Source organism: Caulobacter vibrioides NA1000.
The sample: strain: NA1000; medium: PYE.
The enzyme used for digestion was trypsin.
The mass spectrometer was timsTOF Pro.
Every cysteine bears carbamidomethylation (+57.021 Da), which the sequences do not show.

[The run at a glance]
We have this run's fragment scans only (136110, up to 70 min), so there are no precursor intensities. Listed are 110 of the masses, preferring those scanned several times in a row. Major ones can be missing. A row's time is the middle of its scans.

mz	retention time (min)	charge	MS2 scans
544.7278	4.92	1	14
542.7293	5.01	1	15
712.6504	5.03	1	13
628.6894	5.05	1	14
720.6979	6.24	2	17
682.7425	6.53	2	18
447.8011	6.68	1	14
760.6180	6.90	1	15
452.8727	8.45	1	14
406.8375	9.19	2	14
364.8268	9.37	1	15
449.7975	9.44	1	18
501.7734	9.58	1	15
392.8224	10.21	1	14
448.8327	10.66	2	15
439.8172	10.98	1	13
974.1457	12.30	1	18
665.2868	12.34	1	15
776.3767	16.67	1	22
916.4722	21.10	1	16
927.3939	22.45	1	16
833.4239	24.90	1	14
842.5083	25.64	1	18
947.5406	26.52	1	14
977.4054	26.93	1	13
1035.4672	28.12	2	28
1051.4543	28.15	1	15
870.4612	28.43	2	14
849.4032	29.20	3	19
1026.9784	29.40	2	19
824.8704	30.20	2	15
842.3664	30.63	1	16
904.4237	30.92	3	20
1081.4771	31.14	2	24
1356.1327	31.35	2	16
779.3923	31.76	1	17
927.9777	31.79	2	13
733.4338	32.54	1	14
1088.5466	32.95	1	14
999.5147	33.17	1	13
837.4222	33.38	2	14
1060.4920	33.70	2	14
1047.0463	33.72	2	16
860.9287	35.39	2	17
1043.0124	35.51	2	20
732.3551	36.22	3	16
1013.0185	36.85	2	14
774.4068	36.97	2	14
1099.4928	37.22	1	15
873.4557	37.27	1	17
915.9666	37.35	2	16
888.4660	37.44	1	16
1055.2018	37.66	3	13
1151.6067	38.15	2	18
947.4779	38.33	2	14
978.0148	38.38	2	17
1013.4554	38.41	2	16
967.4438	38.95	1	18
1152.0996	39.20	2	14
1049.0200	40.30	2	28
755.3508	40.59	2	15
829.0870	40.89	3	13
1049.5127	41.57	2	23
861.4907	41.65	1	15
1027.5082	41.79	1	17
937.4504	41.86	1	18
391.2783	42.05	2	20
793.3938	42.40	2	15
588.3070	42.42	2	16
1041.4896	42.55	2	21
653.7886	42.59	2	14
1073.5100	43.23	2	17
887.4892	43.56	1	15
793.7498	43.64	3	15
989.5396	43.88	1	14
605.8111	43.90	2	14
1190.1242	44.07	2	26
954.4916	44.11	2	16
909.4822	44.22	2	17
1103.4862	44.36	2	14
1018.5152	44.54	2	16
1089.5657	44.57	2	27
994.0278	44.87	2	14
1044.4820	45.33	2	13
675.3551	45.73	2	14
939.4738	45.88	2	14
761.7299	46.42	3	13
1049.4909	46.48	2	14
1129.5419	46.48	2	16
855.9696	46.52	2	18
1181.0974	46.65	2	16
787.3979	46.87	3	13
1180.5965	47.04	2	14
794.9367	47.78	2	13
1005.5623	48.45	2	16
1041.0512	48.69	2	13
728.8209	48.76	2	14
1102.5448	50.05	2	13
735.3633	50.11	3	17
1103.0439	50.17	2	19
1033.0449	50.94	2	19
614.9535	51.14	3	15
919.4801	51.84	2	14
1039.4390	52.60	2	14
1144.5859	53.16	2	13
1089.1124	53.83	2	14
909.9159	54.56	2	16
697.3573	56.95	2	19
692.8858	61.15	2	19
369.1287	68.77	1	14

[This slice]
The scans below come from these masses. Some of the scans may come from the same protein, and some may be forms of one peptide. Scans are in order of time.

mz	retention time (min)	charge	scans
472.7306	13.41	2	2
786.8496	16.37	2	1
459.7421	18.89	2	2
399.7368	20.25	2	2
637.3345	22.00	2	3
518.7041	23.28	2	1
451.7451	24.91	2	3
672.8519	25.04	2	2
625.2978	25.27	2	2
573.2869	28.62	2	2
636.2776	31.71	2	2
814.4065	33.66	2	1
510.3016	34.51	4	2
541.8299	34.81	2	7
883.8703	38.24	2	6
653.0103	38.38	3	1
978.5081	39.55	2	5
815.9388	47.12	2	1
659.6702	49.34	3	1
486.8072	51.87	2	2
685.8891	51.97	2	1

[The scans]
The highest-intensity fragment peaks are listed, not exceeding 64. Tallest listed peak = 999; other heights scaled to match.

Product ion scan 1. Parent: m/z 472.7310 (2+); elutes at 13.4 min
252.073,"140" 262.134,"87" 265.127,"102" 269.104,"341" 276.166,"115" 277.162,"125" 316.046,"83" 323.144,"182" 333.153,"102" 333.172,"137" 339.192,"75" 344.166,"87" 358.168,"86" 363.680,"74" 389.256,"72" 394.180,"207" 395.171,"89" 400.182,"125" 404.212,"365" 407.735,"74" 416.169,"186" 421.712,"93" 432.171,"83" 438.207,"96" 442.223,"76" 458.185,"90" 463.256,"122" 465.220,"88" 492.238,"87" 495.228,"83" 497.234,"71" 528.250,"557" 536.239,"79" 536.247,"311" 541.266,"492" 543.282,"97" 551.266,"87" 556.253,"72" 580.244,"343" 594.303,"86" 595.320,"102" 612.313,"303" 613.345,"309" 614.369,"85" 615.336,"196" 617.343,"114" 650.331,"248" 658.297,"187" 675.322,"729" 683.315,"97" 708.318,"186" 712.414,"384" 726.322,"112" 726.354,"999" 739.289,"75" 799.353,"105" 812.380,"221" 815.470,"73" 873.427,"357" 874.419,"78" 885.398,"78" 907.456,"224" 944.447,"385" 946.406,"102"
Possible sequences:
1) AFNAHAADK (confident, 99%)
From: S-adenosylmethionine-dependent methyltransferase (CCNA_00065, A0A0H3C5V4)
Peak assignments: y(3) (333.172), y(4) (404.212), y(5) (541.266), y(6) (612.313), y(7) (726.354), y(7)^2 (363.680), y(8) (873.427), b(3) (333.153), b(7) (683.315), y(5)-H2O^2 (262.134), y(6)-H2O (594.303), NAH internal (323.144), NAHA internal (394.180)

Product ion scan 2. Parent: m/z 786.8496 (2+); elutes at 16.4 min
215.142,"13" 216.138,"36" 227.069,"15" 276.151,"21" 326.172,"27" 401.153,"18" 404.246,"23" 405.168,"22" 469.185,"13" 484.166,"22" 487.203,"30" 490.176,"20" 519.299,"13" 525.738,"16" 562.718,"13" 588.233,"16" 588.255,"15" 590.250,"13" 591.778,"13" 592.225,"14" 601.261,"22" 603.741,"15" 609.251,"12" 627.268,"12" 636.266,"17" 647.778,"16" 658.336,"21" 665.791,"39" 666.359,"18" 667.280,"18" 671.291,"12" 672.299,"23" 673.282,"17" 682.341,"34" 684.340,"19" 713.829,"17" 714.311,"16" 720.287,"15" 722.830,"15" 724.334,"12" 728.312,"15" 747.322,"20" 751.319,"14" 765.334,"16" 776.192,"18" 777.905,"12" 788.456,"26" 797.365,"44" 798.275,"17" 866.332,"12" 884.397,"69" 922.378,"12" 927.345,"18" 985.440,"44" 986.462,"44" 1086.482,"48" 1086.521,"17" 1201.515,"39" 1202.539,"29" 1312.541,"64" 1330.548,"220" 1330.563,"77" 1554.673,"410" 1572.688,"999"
Possible sequences:
1) Q(deam)IEDTTSDYDKEK (probable, 95%)
From: Chaperonin GroEL (groEL, B8H163)
Peak assignments: y(2) (276.151), y(3) (404.246), y(5) (682.341), y(6) (797.365), y(7) (884.397), y(8) (985.440), y(9) (1086.482), y(10) (1201.515), y(10)^2 (601.261), y(11) (1330.563), y(11)^2 (665.791), b(4) (487.203), b(5) (588.255), y(11)-H2O (1312.541), y(12)-NH3^2 (713.829), b(4)-H2O (469.185), b(6)-H2O (671.291), a(2) (215.142), precursor (1572.688)

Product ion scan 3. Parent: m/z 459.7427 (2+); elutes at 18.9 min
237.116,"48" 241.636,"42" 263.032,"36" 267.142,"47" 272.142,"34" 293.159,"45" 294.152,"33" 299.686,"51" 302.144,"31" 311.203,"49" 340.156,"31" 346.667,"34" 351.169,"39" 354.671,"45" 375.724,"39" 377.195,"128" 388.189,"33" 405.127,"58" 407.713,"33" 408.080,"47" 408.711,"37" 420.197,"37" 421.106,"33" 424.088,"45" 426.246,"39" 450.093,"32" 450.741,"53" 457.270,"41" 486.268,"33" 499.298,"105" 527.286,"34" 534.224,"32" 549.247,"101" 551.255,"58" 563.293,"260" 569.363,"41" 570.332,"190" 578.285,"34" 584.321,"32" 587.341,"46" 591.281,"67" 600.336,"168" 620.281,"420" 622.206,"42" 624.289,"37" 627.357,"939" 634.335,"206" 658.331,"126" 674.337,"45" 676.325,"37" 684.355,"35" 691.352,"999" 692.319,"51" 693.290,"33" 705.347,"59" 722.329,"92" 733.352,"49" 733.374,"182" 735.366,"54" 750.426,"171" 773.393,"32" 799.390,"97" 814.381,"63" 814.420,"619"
Possible sequences:
1) NLGAQM(ox)IR (possible, 50%)
From: Chaperonin GroEL (groEL, B8H163), if the peptide is right
Peak assignments: y(4) (563.293), y(5) (634.335), y(6) (691.352), y(4)-CH4SO (499.298), y(5)-CH4SO (570.332), y(6)-CH4SO (627.357), y(6)-NH3 (674.337), b(3)-H2O (267.142), precursor-H2O^2 (450.741)

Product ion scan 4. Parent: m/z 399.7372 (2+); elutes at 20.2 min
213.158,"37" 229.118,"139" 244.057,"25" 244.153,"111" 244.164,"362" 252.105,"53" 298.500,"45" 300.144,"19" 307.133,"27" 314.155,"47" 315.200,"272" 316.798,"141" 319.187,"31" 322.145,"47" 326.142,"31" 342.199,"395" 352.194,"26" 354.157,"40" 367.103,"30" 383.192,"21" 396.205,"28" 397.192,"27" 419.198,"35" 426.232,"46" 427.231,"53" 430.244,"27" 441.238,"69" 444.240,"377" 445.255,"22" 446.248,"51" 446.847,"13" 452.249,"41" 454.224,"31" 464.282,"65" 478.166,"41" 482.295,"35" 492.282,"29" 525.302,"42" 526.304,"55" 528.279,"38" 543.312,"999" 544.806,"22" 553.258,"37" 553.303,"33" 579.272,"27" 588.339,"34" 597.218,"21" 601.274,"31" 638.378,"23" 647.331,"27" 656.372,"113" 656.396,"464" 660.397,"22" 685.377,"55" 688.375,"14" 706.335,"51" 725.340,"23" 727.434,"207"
Possible sequences:
1) AAIVEAPK (confident, 99%)
From: Chaperonin GroEL (groEL, B8H163)
Peak assignments: y(2) (244.164), y(3) (315.200), y(4) (444.240), y(5) (543.312), y(6) (656.396), y(7) (727.434), y(4)-H2O (426.232), y(5)-H2O (525.302), y(6)-H2O (638.378), IV internal (213.158), VE internal (229.118), IVE internal (342.199)

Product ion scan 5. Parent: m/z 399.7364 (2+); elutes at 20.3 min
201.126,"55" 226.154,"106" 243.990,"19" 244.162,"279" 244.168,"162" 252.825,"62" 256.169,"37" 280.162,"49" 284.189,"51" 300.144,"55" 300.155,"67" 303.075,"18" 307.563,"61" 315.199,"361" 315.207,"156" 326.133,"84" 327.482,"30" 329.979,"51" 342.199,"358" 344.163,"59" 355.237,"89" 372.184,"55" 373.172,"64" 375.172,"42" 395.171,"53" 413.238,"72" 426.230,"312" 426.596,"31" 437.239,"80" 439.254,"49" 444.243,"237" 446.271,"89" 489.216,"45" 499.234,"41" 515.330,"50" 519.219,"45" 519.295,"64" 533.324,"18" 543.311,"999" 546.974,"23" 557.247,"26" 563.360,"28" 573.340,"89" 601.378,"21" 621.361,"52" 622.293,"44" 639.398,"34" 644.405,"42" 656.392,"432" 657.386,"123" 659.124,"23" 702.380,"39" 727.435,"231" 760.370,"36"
The same precursor as scan 4 and at about the same time. Shared peaks include that scan's y(2), y(3), y(4), y(5), y(6) and y(7).
Possible sequences:
1) AAIVEAPK (confident, 99%)
From: Chaperonin GroEL (groEL, B8H163)
Peak assignments: y(2) (244.168), y(3) (315.199), y(4) (444.243), y(5) (543.311), y(6) (656.392), y(7) (727.435), b(3) (256.169), b(4) (355.237), y(2)-H2O (226.154), y(4)-H2O (426.230), VEA internal (300.155), IVE internal (342.199), AIVE internal (413.238)

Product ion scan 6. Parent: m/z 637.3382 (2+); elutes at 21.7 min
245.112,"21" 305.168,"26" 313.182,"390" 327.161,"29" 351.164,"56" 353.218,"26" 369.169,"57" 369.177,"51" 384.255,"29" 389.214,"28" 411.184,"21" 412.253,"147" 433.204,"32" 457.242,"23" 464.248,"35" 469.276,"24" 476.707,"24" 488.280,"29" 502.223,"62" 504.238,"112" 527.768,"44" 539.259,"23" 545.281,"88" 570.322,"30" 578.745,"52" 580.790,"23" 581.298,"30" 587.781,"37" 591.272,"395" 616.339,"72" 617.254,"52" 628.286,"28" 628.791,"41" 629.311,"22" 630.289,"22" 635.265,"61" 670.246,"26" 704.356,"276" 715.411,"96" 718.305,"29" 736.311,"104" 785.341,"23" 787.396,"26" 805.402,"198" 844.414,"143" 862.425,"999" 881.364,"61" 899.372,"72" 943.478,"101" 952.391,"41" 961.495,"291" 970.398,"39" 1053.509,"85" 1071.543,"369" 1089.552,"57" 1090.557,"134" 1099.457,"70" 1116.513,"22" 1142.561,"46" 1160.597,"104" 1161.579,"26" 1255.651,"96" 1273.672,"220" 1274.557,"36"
Possible sequences:
1) IAQVGTISANGDK (confident, 99%)
From: Chaperonin GroEL (groEL, B8H163)
Peak assignments: y(4) (433.204), y(5) (504.238), y(6) (591.272), y(7) (704.356), y(8) (805.402), y(9) (862.425), y(10) (961.495), y(11) (1089.552), y(11)^2 (545.281), y(12) (1160.597), y(12)^2 (580.790), b(3) (313.182), b(4) (412.253), b(5) (469.276), b(6) (570.322), y(2)-NH3 (245.112), y(8)-H2O (787.396), y(9)-H2O (844.414), y(10)-H2O (943.478), y(11)-H2O (1071.543), precursor (1273.672)

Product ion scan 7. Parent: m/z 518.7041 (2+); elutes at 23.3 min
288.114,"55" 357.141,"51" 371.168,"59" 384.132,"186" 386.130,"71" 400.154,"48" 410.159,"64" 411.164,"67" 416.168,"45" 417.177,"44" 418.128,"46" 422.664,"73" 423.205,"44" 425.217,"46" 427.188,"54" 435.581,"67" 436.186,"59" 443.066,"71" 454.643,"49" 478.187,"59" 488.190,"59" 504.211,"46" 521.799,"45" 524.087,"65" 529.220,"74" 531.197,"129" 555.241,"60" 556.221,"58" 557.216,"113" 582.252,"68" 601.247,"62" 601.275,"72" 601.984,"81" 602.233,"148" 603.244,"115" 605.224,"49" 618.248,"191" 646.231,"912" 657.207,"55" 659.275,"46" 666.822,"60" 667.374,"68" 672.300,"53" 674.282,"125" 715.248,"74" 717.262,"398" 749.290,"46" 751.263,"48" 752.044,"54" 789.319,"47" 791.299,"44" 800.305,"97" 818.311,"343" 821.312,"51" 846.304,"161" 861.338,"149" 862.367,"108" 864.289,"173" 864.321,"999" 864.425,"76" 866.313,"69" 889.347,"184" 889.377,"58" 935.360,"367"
Possible sequences:
1) TADMHFDAE (confident, 99%)
From: S-adenosylmethionine-dependent methyltransferase (CCNA_00065, A0A0H3C5V4)
Peak assignments: y(5) (618.248), y(6) (749.290), y(7) (864.321), y(8) (935.360), b(3) (288.114), b(5) (556.221), b(7) (818.311), b(8) (889.347), y(7)-H2O (846.304), b(7)-H2O (800.305), DMH internal (384.132), DMHF internal (531.197)

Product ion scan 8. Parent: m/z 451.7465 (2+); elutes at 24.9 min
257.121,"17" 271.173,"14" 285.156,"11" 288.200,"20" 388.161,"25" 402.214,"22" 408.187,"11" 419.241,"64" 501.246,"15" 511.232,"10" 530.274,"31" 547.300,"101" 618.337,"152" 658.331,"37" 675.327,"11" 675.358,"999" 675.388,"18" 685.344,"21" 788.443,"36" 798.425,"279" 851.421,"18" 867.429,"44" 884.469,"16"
Possible sequences:
1) NLGAQMIR (confident, 99%)
From: Chaperonin GroEL (groEL, B8H163)
Peak assignments: y(2) (288.200), y(3) (419.241), y(4) (547.300), y(5) (618.337), y(6) (675.358), y(7) (788.443), b(3) (285.156), y(2)-NH3 (271.173), y(3)-NH3 (402.214), y(4)-NH3 (530.274), y(6)-NH3 (658.331), GAQ internal (257.121), GAQM internal (388.161)

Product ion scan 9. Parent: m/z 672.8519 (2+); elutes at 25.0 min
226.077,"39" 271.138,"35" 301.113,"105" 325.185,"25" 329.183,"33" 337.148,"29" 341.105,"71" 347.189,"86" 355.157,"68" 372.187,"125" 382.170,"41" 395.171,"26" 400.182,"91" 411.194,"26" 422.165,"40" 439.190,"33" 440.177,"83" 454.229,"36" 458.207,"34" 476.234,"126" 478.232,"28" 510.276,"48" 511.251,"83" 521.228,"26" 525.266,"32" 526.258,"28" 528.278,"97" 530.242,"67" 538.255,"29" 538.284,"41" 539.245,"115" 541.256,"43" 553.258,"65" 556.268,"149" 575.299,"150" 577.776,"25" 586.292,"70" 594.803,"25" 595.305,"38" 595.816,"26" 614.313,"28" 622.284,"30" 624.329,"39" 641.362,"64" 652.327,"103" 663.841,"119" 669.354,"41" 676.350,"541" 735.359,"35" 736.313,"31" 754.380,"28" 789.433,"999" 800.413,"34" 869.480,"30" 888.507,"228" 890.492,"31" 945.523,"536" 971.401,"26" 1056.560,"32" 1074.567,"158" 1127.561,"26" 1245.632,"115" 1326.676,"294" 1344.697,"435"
Possible sequences:
1) VGNEGVITVEEAK (confident, 99%)
From: Chaperonin GroEL (groEL, B8H163)
Peak assignments: y(3) (347.189), y(4) (476.234), y(5) (575.299), y(6) (676.350), y(7) (789.433), y(8) (888.507), y(9) (945.523), y(10) (1074.567), y(11)^2 (594.803), y(12) (1245.632), b(3) (271.138), b(4) (400.182), b(6) (556.268), b(7) (669.354), b(9) (869.480), b(11) (1127.561), y(3)-H2O (329.183), y(10)-H2O (1056.560), y(11)-NH3^2 (586.292), y(12)-H2O^2 (614.313), b(4)-H2O (382.170), b(5)-H2O (439.190), b(5)-NH3 (440.177), b(6)-H2O (538.255), b(6)-NH3 (539.245), b(7)-NH3 (652.327), a(4) (372.187), a(6) (528.278), a(7) (641.362), precursor-H2O^2 (663.841), precursor (1344.697), GNE internal (301.113)

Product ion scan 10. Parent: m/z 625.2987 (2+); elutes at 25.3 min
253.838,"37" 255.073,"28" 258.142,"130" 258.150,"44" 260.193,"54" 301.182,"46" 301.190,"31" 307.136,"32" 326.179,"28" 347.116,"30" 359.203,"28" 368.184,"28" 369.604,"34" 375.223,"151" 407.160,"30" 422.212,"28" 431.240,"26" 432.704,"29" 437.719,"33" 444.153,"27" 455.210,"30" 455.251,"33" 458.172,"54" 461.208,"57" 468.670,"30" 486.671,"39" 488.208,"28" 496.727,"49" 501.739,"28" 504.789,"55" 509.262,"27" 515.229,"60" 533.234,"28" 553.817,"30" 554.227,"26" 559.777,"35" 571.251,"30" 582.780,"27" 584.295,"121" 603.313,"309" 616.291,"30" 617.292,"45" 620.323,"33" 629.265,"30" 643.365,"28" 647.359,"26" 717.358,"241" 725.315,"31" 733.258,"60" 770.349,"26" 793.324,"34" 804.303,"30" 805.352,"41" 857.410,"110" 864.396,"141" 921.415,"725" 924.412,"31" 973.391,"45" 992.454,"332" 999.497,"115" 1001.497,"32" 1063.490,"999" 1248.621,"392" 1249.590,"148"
Possible sequences:
1) SVAAGM(ox)NPMDLK (confident, 99%)
From: Chaperonin GroEL (groEL, B8H163)
Peak assignments: y(2) (260.193), y(3) (375.223), y(5) (603.313), y(6) (717.358), y(7) (864.396), y(7)^2 (432.704), y(8) (921.415), y(8)^2 (461.208), y(9) (992.454), y(9)^2 (496.727), y(10) (1063.490), b(3) (258.142), b(6) (533.234), y(9)-NH3^2 (488.208), y(10)-CH4SO (999.497), b(6)-H2O (515.229), b(7)-H2O (629.265), b(10)-NH3 (973.391), precursor-H2O^2 (616.291), precursor (1249.590), NPMD internal (458.172)

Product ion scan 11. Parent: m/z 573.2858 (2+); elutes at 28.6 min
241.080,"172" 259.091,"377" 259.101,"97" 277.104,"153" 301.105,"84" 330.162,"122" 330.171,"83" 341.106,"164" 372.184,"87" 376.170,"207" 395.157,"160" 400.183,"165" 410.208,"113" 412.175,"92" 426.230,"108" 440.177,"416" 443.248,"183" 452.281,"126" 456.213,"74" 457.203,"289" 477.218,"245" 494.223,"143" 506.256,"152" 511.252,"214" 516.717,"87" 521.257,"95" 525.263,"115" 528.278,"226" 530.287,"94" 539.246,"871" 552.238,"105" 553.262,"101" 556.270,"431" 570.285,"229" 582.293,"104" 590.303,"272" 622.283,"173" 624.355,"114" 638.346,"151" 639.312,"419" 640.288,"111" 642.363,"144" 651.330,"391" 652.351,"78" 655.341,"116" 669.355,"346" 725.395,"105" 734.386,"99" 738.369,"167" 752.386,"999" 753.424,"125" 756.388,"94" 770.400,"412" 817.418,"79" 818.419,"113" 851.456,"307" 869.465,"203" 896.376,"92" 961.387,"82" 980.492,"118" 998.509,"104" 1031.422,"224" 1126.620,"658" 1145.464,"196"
Against scan 9, the neutral mass is about 199.13 Da lighter. The peaks in common include that scan's b(4), b(6), b(7) and b(9). Shifted by that mass: that scan's y(4) to 277.104 (y(2) here), y(5) to 376.170 (y(3) here), y(6) to 477.218 (y(4) here), y(7) to 590.303 (y(5) here).
Possible sequences:
1) VGNEGVITVEE (confident, 99%)
From: Chaperonin GroEL (groEL, B8H163)
Peak assignments: y(2) (277.104), y(3) (376.170), y(4) (477.218), y(5) (590.303), b(4) (400.183), b(5) (457.203), b(6) (556.270), b(7) (669.355), b(8) (770.400), b(9) (869.465), b(10) (998.509), y(2)-H2O (259.091), b(5)-NH3 (440.177), b(6)-NH3 (539.246), b(8)-H2O (752.386), b(9)-H2O (851.456), b(10)-H2O (980.492), a(4) (372.184), a(6) (528.278), ITVE internal (443.248)

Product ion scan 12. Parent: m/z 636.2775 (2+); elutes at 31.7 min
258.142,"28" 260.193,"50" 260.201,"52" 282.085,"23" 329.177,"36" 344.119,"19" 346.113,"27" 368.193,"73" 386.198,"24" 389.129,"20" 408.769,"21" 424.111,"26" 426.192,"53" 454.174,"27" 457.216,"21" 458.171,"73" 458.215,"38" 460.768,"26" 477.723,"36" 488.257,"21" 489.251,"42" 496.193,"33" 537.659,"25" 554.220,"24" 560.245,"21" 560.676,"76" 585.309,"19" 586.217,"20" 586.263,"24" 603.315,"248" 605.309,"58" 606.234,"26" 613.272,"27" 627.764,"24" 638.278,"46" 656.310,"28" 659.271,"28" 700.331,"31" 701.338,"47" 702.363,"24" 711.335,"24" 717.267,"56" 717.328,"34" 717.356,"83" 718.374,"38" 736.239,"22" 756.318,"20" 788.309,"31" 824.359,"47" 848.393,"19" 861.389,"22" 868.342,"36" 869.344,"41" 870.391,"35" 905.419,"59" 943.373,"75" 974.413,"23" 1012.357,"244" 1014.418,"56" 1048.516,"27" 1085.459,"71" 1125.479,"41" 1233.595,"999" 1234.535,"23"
Possible sequences: none found

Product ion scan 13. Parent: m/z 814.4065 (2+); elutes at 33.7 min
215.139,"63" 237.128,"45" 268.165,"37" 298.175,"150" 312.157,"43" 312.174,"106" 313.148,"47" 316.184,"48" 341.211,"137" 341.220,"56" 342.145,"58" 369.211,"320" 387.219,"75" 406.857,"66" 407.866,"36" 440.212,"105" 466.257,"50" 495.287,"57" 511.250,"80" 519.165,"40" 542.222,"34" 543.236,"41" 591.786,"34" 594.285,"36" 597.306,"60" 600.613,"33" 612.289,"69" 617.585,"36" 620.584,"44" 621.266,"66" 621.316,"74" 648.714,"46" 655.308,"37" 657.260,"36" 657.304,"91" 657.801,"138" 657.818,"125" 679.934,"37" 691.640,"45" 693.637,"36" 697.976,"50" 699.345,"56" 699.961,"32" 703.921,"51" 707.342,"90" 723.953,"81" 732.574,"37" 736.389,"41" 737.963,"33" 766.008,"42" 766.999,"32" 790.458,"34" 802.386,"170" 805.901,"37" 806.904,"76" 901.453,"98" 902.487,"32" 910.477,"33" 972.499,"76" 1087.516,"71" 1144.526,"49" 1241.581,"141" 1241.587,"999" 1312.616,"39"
Possible sequences:
1) TLTAPGDAVFLDDHR (confident, 99%)
From: Biofilm formation and stress response factor BsmA (CCNA_03153, A0A0H3CAW2)
Peak assignments: y(2) (312.174), y(4) (542.222), y(5) (655.308), y(6) (802.386), y(7) (901.453), y(8) (972.499), y(9) (1087.516), y(10) (1144.526), y(11) (1241.587), y(12) (1312.616), y(13)^2 (707.342), b(2) (215.139), b(3) (316.184), b(4) (387.219), y(11)-H2O^2 (612.289), b(3)-H2O (298.175), b(4)-H2O (369.211), b(5)-H2O (466.257), precursor-NH3^2 (805.901), PGDAV internal (440.212)

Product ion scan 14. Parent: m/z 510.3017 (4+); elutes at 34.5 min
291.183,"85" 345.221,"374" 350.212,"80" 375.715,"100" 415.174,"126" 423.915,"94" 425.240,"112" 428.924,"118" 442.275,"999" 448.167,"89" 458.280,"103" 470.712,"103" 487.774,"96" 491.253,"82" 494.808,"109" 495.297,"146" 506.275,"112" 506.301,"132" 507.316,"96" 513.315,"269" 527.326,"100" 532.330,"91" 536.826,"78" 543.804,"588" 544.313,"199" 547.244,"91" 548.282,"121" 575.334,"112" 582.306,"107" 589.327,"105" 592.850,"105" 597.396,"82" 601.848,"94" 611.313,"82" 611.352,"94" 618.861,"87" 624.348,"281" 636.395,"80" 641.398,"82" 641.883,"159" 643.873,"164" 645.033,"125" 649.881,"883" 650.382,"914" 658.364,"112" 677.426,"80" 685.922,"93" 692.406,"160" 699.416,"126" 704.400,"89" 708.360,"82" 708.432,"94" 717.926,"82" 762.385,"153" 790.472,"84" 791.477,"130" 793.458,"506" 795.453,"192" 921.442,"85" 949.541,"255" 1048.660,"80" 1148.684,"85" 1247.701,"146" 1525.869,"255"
Possible sequences:
1) VLHGVTPIRPLDVQAPAVR (probable, 90%)
From: Biofilm formation and stress response factor BsmA (CCNA_03153, A0A0H3CAW2)
Peak assignments: y(3) (345.221), y(4) (442.275), y(5) (513.315), y(11)^2 (611.352), b(3) (350.212), b(5) (506.301), b(7) (704.400), b(12)^2 (649.881), b(13)^2 (699.416), b(14) (1525.869), y(4)-NH3 (425.240), y(6)-NH3 (624.348), PIRPLD internal (692.406), b(12)^2+i (650.382)

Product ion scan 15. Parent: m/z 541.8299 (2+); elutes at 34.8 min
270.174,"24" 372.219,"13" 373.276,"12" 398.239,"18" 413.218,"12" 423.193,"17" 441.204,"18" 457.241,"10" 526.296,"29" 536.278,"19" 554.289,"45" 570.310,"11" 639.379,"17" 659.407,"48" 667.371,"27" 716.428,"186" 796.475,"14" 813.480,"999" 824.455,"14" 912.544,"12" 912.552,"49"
Possible sequences:
1) GIVPGGGTALLK (probable, 90%)
From: Chaperonin GroEL (groEL, B8H163)
Peak assignments: y(3) (373.276), y(7) (659.407), y(8) (716.428), y(9) (813.480), y(10) (912.552), y(9)-H2O^2 (398.239)

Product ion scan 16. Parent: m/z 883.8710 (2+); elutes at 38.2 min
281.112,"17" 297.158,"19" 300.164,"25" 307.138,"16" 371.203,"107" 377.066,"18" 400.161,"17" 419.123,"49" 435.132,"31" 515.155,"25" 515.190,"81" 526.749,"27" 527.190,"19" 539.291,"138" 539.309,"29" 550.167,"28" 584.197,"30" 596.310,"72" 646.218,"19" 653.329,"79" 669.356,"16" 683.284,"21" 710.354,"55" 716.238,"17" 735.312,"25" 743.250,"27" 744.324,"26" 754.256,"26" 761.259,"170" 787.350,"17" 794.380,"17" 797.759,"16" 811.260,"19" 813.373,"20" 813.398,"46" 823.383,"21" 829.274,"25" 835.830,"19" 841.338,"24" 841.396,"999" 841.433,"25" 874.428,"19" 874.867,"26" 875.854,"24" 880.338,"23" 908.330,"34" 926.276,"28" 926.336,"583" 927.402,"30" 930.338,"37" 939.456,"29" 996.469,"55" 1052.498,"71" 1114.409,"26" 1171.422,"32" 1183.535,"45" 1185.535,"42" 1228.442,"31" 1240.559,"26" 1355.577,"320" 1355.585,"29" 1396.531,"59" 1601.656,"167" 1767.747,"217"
Possible sequences:
1) KGGGAPAGGGMPGGMGDMDF (confident, 99%)
From: Chaperonin GroEL (groEL, B8H163)
Peak assignments: y(2) (281.112), y(4) (527.190), y(5) (584.197), y(8) (829.274), y(9) (926.336), y(11) (1114.409), y(12) (1171.422), y(13) (1228.442), y(15) (1396.531), b(4) (300.164), b(5) (371.203), b(7) (539.291), b(8) (596.310), b(9) (653.329), b(10) (710.354), b(11) (841.396), b(14) (1052.498), b(14)^2 (526.749), b(15) (1183.535), b(16) (1240.559), b(17) (1355.585), b(19) (1601.656), y(7)-H2O (754.256), y(8)-H2O (811.260), y(9)-H2O (908.330), b(11)-H2O (823.383), b(18)-NH3^2 (735.312), a(11) (813.398), precursor-H2O^2 (874.867), GDMD internal (419.123), PGGMGD internal (515.190)

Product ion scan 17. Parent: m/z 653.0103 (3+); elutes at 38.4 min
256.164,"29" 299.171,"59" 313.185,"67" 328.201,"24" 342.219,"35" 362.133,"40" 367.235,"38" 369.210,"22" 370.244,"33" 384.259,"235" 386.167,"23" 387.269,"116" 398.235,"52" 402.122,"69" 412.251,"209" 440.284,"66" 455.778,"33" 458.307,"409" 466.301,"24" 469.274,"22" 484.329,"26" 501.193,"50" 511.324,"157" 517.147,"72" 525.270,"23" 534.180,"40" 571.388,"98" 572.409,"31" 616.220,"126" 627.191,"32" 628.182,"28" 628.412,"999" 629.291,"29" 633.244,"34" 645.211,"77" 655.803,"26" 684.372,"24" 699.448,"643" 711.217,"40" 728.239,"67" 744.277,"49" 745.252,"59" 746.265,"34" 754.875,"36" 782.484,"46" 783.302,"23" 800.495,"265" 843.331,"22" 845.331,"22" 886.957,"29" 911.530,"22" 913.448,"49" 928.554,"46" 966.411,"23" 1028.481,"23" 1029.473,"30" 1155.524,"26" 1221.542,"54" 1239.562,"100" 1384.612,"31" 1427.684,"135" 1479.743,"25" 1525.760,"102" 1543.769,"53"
Possible sequences:
1) ALAGVTGDNDDQTAGIAIVR (probable, 90%)
From: a variant or close relative of Chaperonin GroEL (groEL, B8H163)
Peak assignments: y(3) (387.269), y(4) (458.307), y(5) (571.388), y(6) (628.412), y(7) (699.448), y(8) (800.495), y(9) (928.554), b(3) (256.164), b(4) (313.185), b(5) (412.251), y(3)-NH3 (370.244), y(8)-H2O (782.484), y(9)-NH3 (911.530), y(9)-H2O^2 (455.778), a(5) (384.259), GDND internal (402.122)

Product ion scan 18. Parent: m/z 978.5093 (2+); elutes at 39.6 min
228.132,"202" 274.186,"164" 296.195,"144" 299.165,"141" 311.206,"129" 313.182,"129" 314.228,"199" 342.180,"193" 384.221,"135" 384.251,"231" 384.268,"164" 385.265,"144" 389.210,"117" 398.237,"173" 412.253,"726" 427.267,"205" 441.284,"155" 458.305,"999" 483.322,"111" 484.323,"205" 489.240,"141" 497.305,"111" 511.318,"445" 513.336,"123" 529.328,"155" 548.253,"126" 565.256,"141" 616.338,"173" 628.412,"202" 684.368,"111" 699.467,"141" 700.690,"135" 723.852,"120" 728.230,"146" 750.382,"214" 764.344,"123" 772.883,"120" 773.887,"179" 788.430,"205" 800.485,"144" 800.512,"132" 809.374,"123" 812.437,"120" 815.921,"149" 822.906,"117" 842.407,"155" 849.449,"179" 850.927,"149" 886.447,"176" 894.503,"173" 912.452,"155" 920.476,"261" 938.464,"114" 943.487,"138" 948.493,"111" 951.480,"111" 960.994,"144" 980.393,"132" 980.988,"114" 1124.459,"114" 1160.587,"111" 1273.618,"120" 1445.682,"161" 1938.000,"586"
Possible sequences:
1) ALAGVVGDNDDQ(deam)TAGIAIVR (likely, 65%)
2) ALAGVVGDN(deam)DDQTAGIAIVR (unlikely, 30%)
From: Chaperonin GroEL (groEL, B8H163)
Peak assignments (top candidate): y(2) (274.186), y(4) (458.305), y(6) (628.412), y(8) (800.512), y(12) (1273.618), y(14) (1445.682), y(15)^2 (772.883), y(17)^2 (850.927), y(18)^2 (886.447), b(4) (313.182), b(5) (412.253), b(6) (511.318), b(10) (912.452), y(4)-NH3 (441.284), y(17)-NH3^2 (842.407), AGV internal (228.132)

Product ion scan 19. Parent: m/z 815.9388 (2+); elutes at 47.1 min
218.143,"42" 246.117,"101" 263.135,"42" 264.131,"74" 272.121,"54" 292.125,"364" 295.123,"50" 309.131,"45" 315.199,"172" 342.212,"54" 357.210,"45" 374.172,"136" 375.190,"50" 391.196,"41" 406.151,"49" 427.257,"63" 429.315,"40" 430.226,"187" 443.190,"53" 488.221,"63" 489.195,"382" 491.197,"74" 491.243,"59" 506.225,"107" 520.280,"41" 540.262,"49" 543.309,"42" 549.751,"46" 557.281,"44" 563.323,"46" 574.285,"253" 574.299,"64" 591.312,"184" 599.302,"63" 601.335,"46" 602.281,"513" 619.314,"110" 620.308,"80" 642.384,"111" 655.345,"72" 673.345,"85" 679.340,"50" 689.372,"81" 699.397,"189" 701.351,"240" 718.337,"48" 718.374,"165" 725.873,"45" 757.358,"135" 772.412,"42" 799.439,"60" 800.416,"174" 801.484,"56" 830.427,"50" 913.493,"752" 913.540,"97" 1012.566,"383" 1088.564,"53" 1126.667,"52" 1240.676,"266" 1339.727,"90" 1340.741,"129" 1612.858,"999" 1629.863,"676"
Possible sequences:
1) QYVDLVVDGVIDPAK (confident, 99%)
From: Chaperonin GroEL (groEL, B8H163)
Peak assignments: y(3) (315.199), y(4) (430.226), y(5) (543.309), y(6) (642.384), y(7) (699.397), y(9) (913.493), y(10) (1012.566), y(11)^2 (563.323), y(12) (1240.676), y(13) (1339.727), b(2) (292.125), b(3) (391.196), b(4) (506.225), b(5) (619.314), b(6) (718.374), b(10) (1088.564), b(3)-NH3 (374.172), b(4)-H2O (488.221), b(4)-NH3 (489.195), b(5)-NH3 (602.281), b(6)-NH3 (701.351), b(7)-H2O (799.439), b(7)-NH3 (800.416), a(2) (264.131), a(5) (591.312), VDG internal (272.121), y(13)+i (1340.741)

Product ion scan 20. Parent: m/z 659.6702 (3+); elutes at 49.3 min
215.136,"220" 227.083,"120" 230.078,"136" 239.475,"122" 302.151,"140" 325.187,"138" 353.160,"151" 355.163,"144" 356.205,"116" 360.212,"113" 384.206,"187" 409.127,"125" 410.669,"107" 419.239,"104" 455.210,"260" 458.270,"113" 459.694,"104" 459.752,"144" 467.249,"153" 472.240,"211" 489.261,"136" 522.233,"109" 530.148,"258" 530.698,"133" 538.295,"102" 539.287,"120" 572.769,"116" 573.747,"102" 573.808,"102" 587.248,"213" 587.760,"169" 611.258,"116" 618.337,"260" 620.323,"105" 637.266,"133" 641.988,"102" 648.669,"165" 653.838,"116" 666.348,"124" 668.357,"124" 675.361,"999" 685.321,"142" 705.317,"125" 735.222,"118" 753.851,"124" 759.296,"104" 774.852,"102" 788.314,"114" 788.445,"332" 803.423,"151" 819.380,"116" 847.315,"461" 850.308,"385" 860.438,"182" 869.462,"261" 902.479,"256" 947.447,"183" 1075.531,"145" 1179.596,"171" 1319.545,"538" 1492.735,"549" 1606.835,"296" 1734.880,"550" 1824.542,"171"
Compared with scan 8, the neutral mass is about 1074.51 Da heavier. Recurring here: scan 8's y(3), y(5), y(6) and y(7).
Possible sequences:
1) EIELADKFENLGAQMIR (confident, 99%)
From: Chaperonin GroEL (groEL, B8H163)
Peak assignments: y(3) (419.239), y(5) (618.337), y(6) (675.361), y(7) (788.445), y(8) (902.479), y(11)^2 (653.838), y(13) (1492.735), y(14)^2 (803.423), y(15) (1734.880), b(9) (1075.531), b(4)-H2O (467.249), b(5)-H2O (538.295), a(2) (215.136)

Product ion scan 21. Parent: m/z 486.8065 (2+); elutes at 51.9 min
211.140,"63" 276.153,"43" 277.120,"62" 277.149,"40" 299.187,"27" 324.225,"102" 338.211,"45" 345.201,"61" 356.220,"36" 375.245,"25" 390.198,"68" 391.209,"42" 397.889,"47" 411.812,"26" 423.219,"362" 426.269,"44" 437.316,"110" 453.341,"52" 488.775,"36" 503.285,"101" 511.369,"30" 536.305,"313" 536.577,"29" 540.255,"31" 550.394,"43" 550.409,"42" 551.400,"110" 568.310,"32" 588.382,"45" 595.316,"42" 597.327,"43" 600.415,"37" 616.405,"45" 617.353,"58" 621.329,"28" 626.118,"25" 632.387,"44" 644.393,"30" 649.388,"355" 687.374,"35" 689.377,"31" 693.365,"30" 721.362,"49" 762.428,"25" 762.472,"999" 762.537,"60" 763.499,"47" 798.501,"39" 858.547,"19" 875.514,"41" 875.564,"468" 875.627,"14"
Possible sequences:
1) PLILLFEK (confident, 99%)
From: Chaperonin GroEL (groEL, B8H163)
Peak assignments: y(2) (276.153), y(3) (423.219), y(4) (536.305), y(5) (649.388), y(6) (762.472), y(7) (875.564), b(3) (324.225), b(4) (437.316), b(5) (550.394), LFE internal (390.198), LILL internal (453.341), LLFE internal (503.285)

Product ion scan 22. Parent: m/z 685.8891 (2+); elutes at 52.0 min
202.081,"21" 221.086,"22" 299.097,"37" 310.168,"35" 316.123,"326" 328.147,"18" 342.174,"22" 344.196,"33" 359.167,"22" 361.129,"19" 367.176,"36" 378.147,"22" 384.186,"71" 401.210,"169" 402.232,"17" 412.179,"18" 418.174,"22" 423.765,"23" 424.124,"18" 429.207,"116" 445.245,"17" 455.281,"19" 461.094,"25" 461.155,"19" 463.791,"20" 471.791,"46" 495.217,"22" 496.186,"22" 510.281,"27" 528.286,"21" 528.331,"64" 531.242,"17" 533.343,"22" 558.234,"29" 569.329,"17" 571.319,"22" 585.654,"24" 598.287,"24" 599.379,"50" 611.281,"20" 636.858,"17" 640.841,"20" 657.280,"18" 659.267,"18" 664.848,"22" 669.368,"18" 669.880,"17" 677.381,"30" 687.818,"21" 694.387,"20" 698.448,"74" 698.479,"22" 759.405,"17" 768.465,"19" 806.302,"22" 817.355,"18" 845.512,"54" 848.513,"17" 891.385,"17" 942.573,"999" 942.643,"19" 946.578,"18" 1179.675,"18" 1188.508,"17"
Possible sequences:
1) SNNIPFVTPLLR (confident, 99%)
From: S-adenosylmethionine-dependent methyltransferase (CCNA_00065, A0A0H3C5V4)
Peak assignments: y(5) (599.379), y(6) (698.448), y(7) (845.512), y(8) (942.573), y(8)^2 (471.791), y(9)^2 (528.331), b(2) (202.081), b(3) (316.123), b(4) (429.207), b(3)-NH3 (299.097), b(4)-NH3 (412.179), a(4) (401.210), precursor-NH3^2 (677.381), NNI internal (342.174), PFV internal (344.196), PFVT internal (445.245)

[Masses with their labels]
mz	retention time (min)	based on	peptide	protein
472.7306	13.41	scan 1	AFNAHAADK	S-adenosylmethionine-dependent methyltransferase (A0A0H3C5V4)
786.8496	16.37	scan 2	Q(deam)IEDTTSDYDKEK	groEL
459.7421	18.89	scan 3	NLGAQM(ox)IR (only a guess)	groEL, if the peptide is right
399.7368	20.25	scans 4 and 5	AAIVEAPK	groEL
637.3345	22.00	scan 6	IAQVGTISANGDK	groEL
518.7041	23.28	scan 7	TADMHFDAE	S-adenosylmethionine-dependent methyltransferase (A0A0H3C5V4)
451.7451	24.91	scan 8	NLGAQMIR	groEL
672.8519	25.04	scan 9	VGNEGVITVEEAK	groEL
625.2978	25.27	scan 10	SVAAGM(ox)NPMDLK	groEL
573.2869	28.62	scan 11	VGNEGVITVEE	groEL
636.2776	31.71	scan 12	no label	-
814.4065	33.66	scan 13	TLTAPGDAVFLDDHR	Biofilm formation and stress response factor BsmA (A0A0H3CAW2)
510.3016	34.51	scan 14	VLHGVTPIRPLDVQAPAVR	Biofilm formation and stress response factor BsmA (A0A0H3CAW2)
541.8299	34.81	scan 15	GIVPGGGTALLK	groEL
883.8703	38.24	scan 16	KGGGAPAGGGMPGGMGDMDF	groEL
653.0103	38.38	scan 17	ALAGVTGDNDDQTAGIAIVR	a variant or close relative of groEL
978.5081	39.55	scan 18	ALAGVVGDNDDQ(deam)TAGIAIVR (site uncertain)	groEL
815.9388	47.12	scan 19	QYVDLVVDGVIDPAK	groEL
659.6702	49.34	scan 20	EIELADKFENLGAQMIR	groEL
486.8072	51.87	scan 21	PLILLFEK	groEL
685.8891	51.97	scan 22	SNNIPFVTPLLR	S-adenosylmethionine-dependent methyltransferase (A0A0H3C5V4)

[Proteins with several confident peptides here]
- Scans 1, 7 and 22: 3 peptides of S-adenosylmethionine-dependent methyltransferase (CCNA_00065, A0A0H3C5V4). These scans cover residues 2-10, 51-59 and 69-80 of its 257 residues.
- Scans 2, 4, 5, 6, 8, 9, 10, 11, 15, 16, 17, 18, 19, 20 and 21: 14 peptides of Chaperonin GroEL (groEL, B8H163) or of its close relatives. Scan 3 may belong here too.
- Scans 13 and 14: 2 peptides of Biofilm formation and stress response factor BsmA (CCNA_03153, A0A0H3CAW2). These scans cover residues 190-223 of its 236 residues.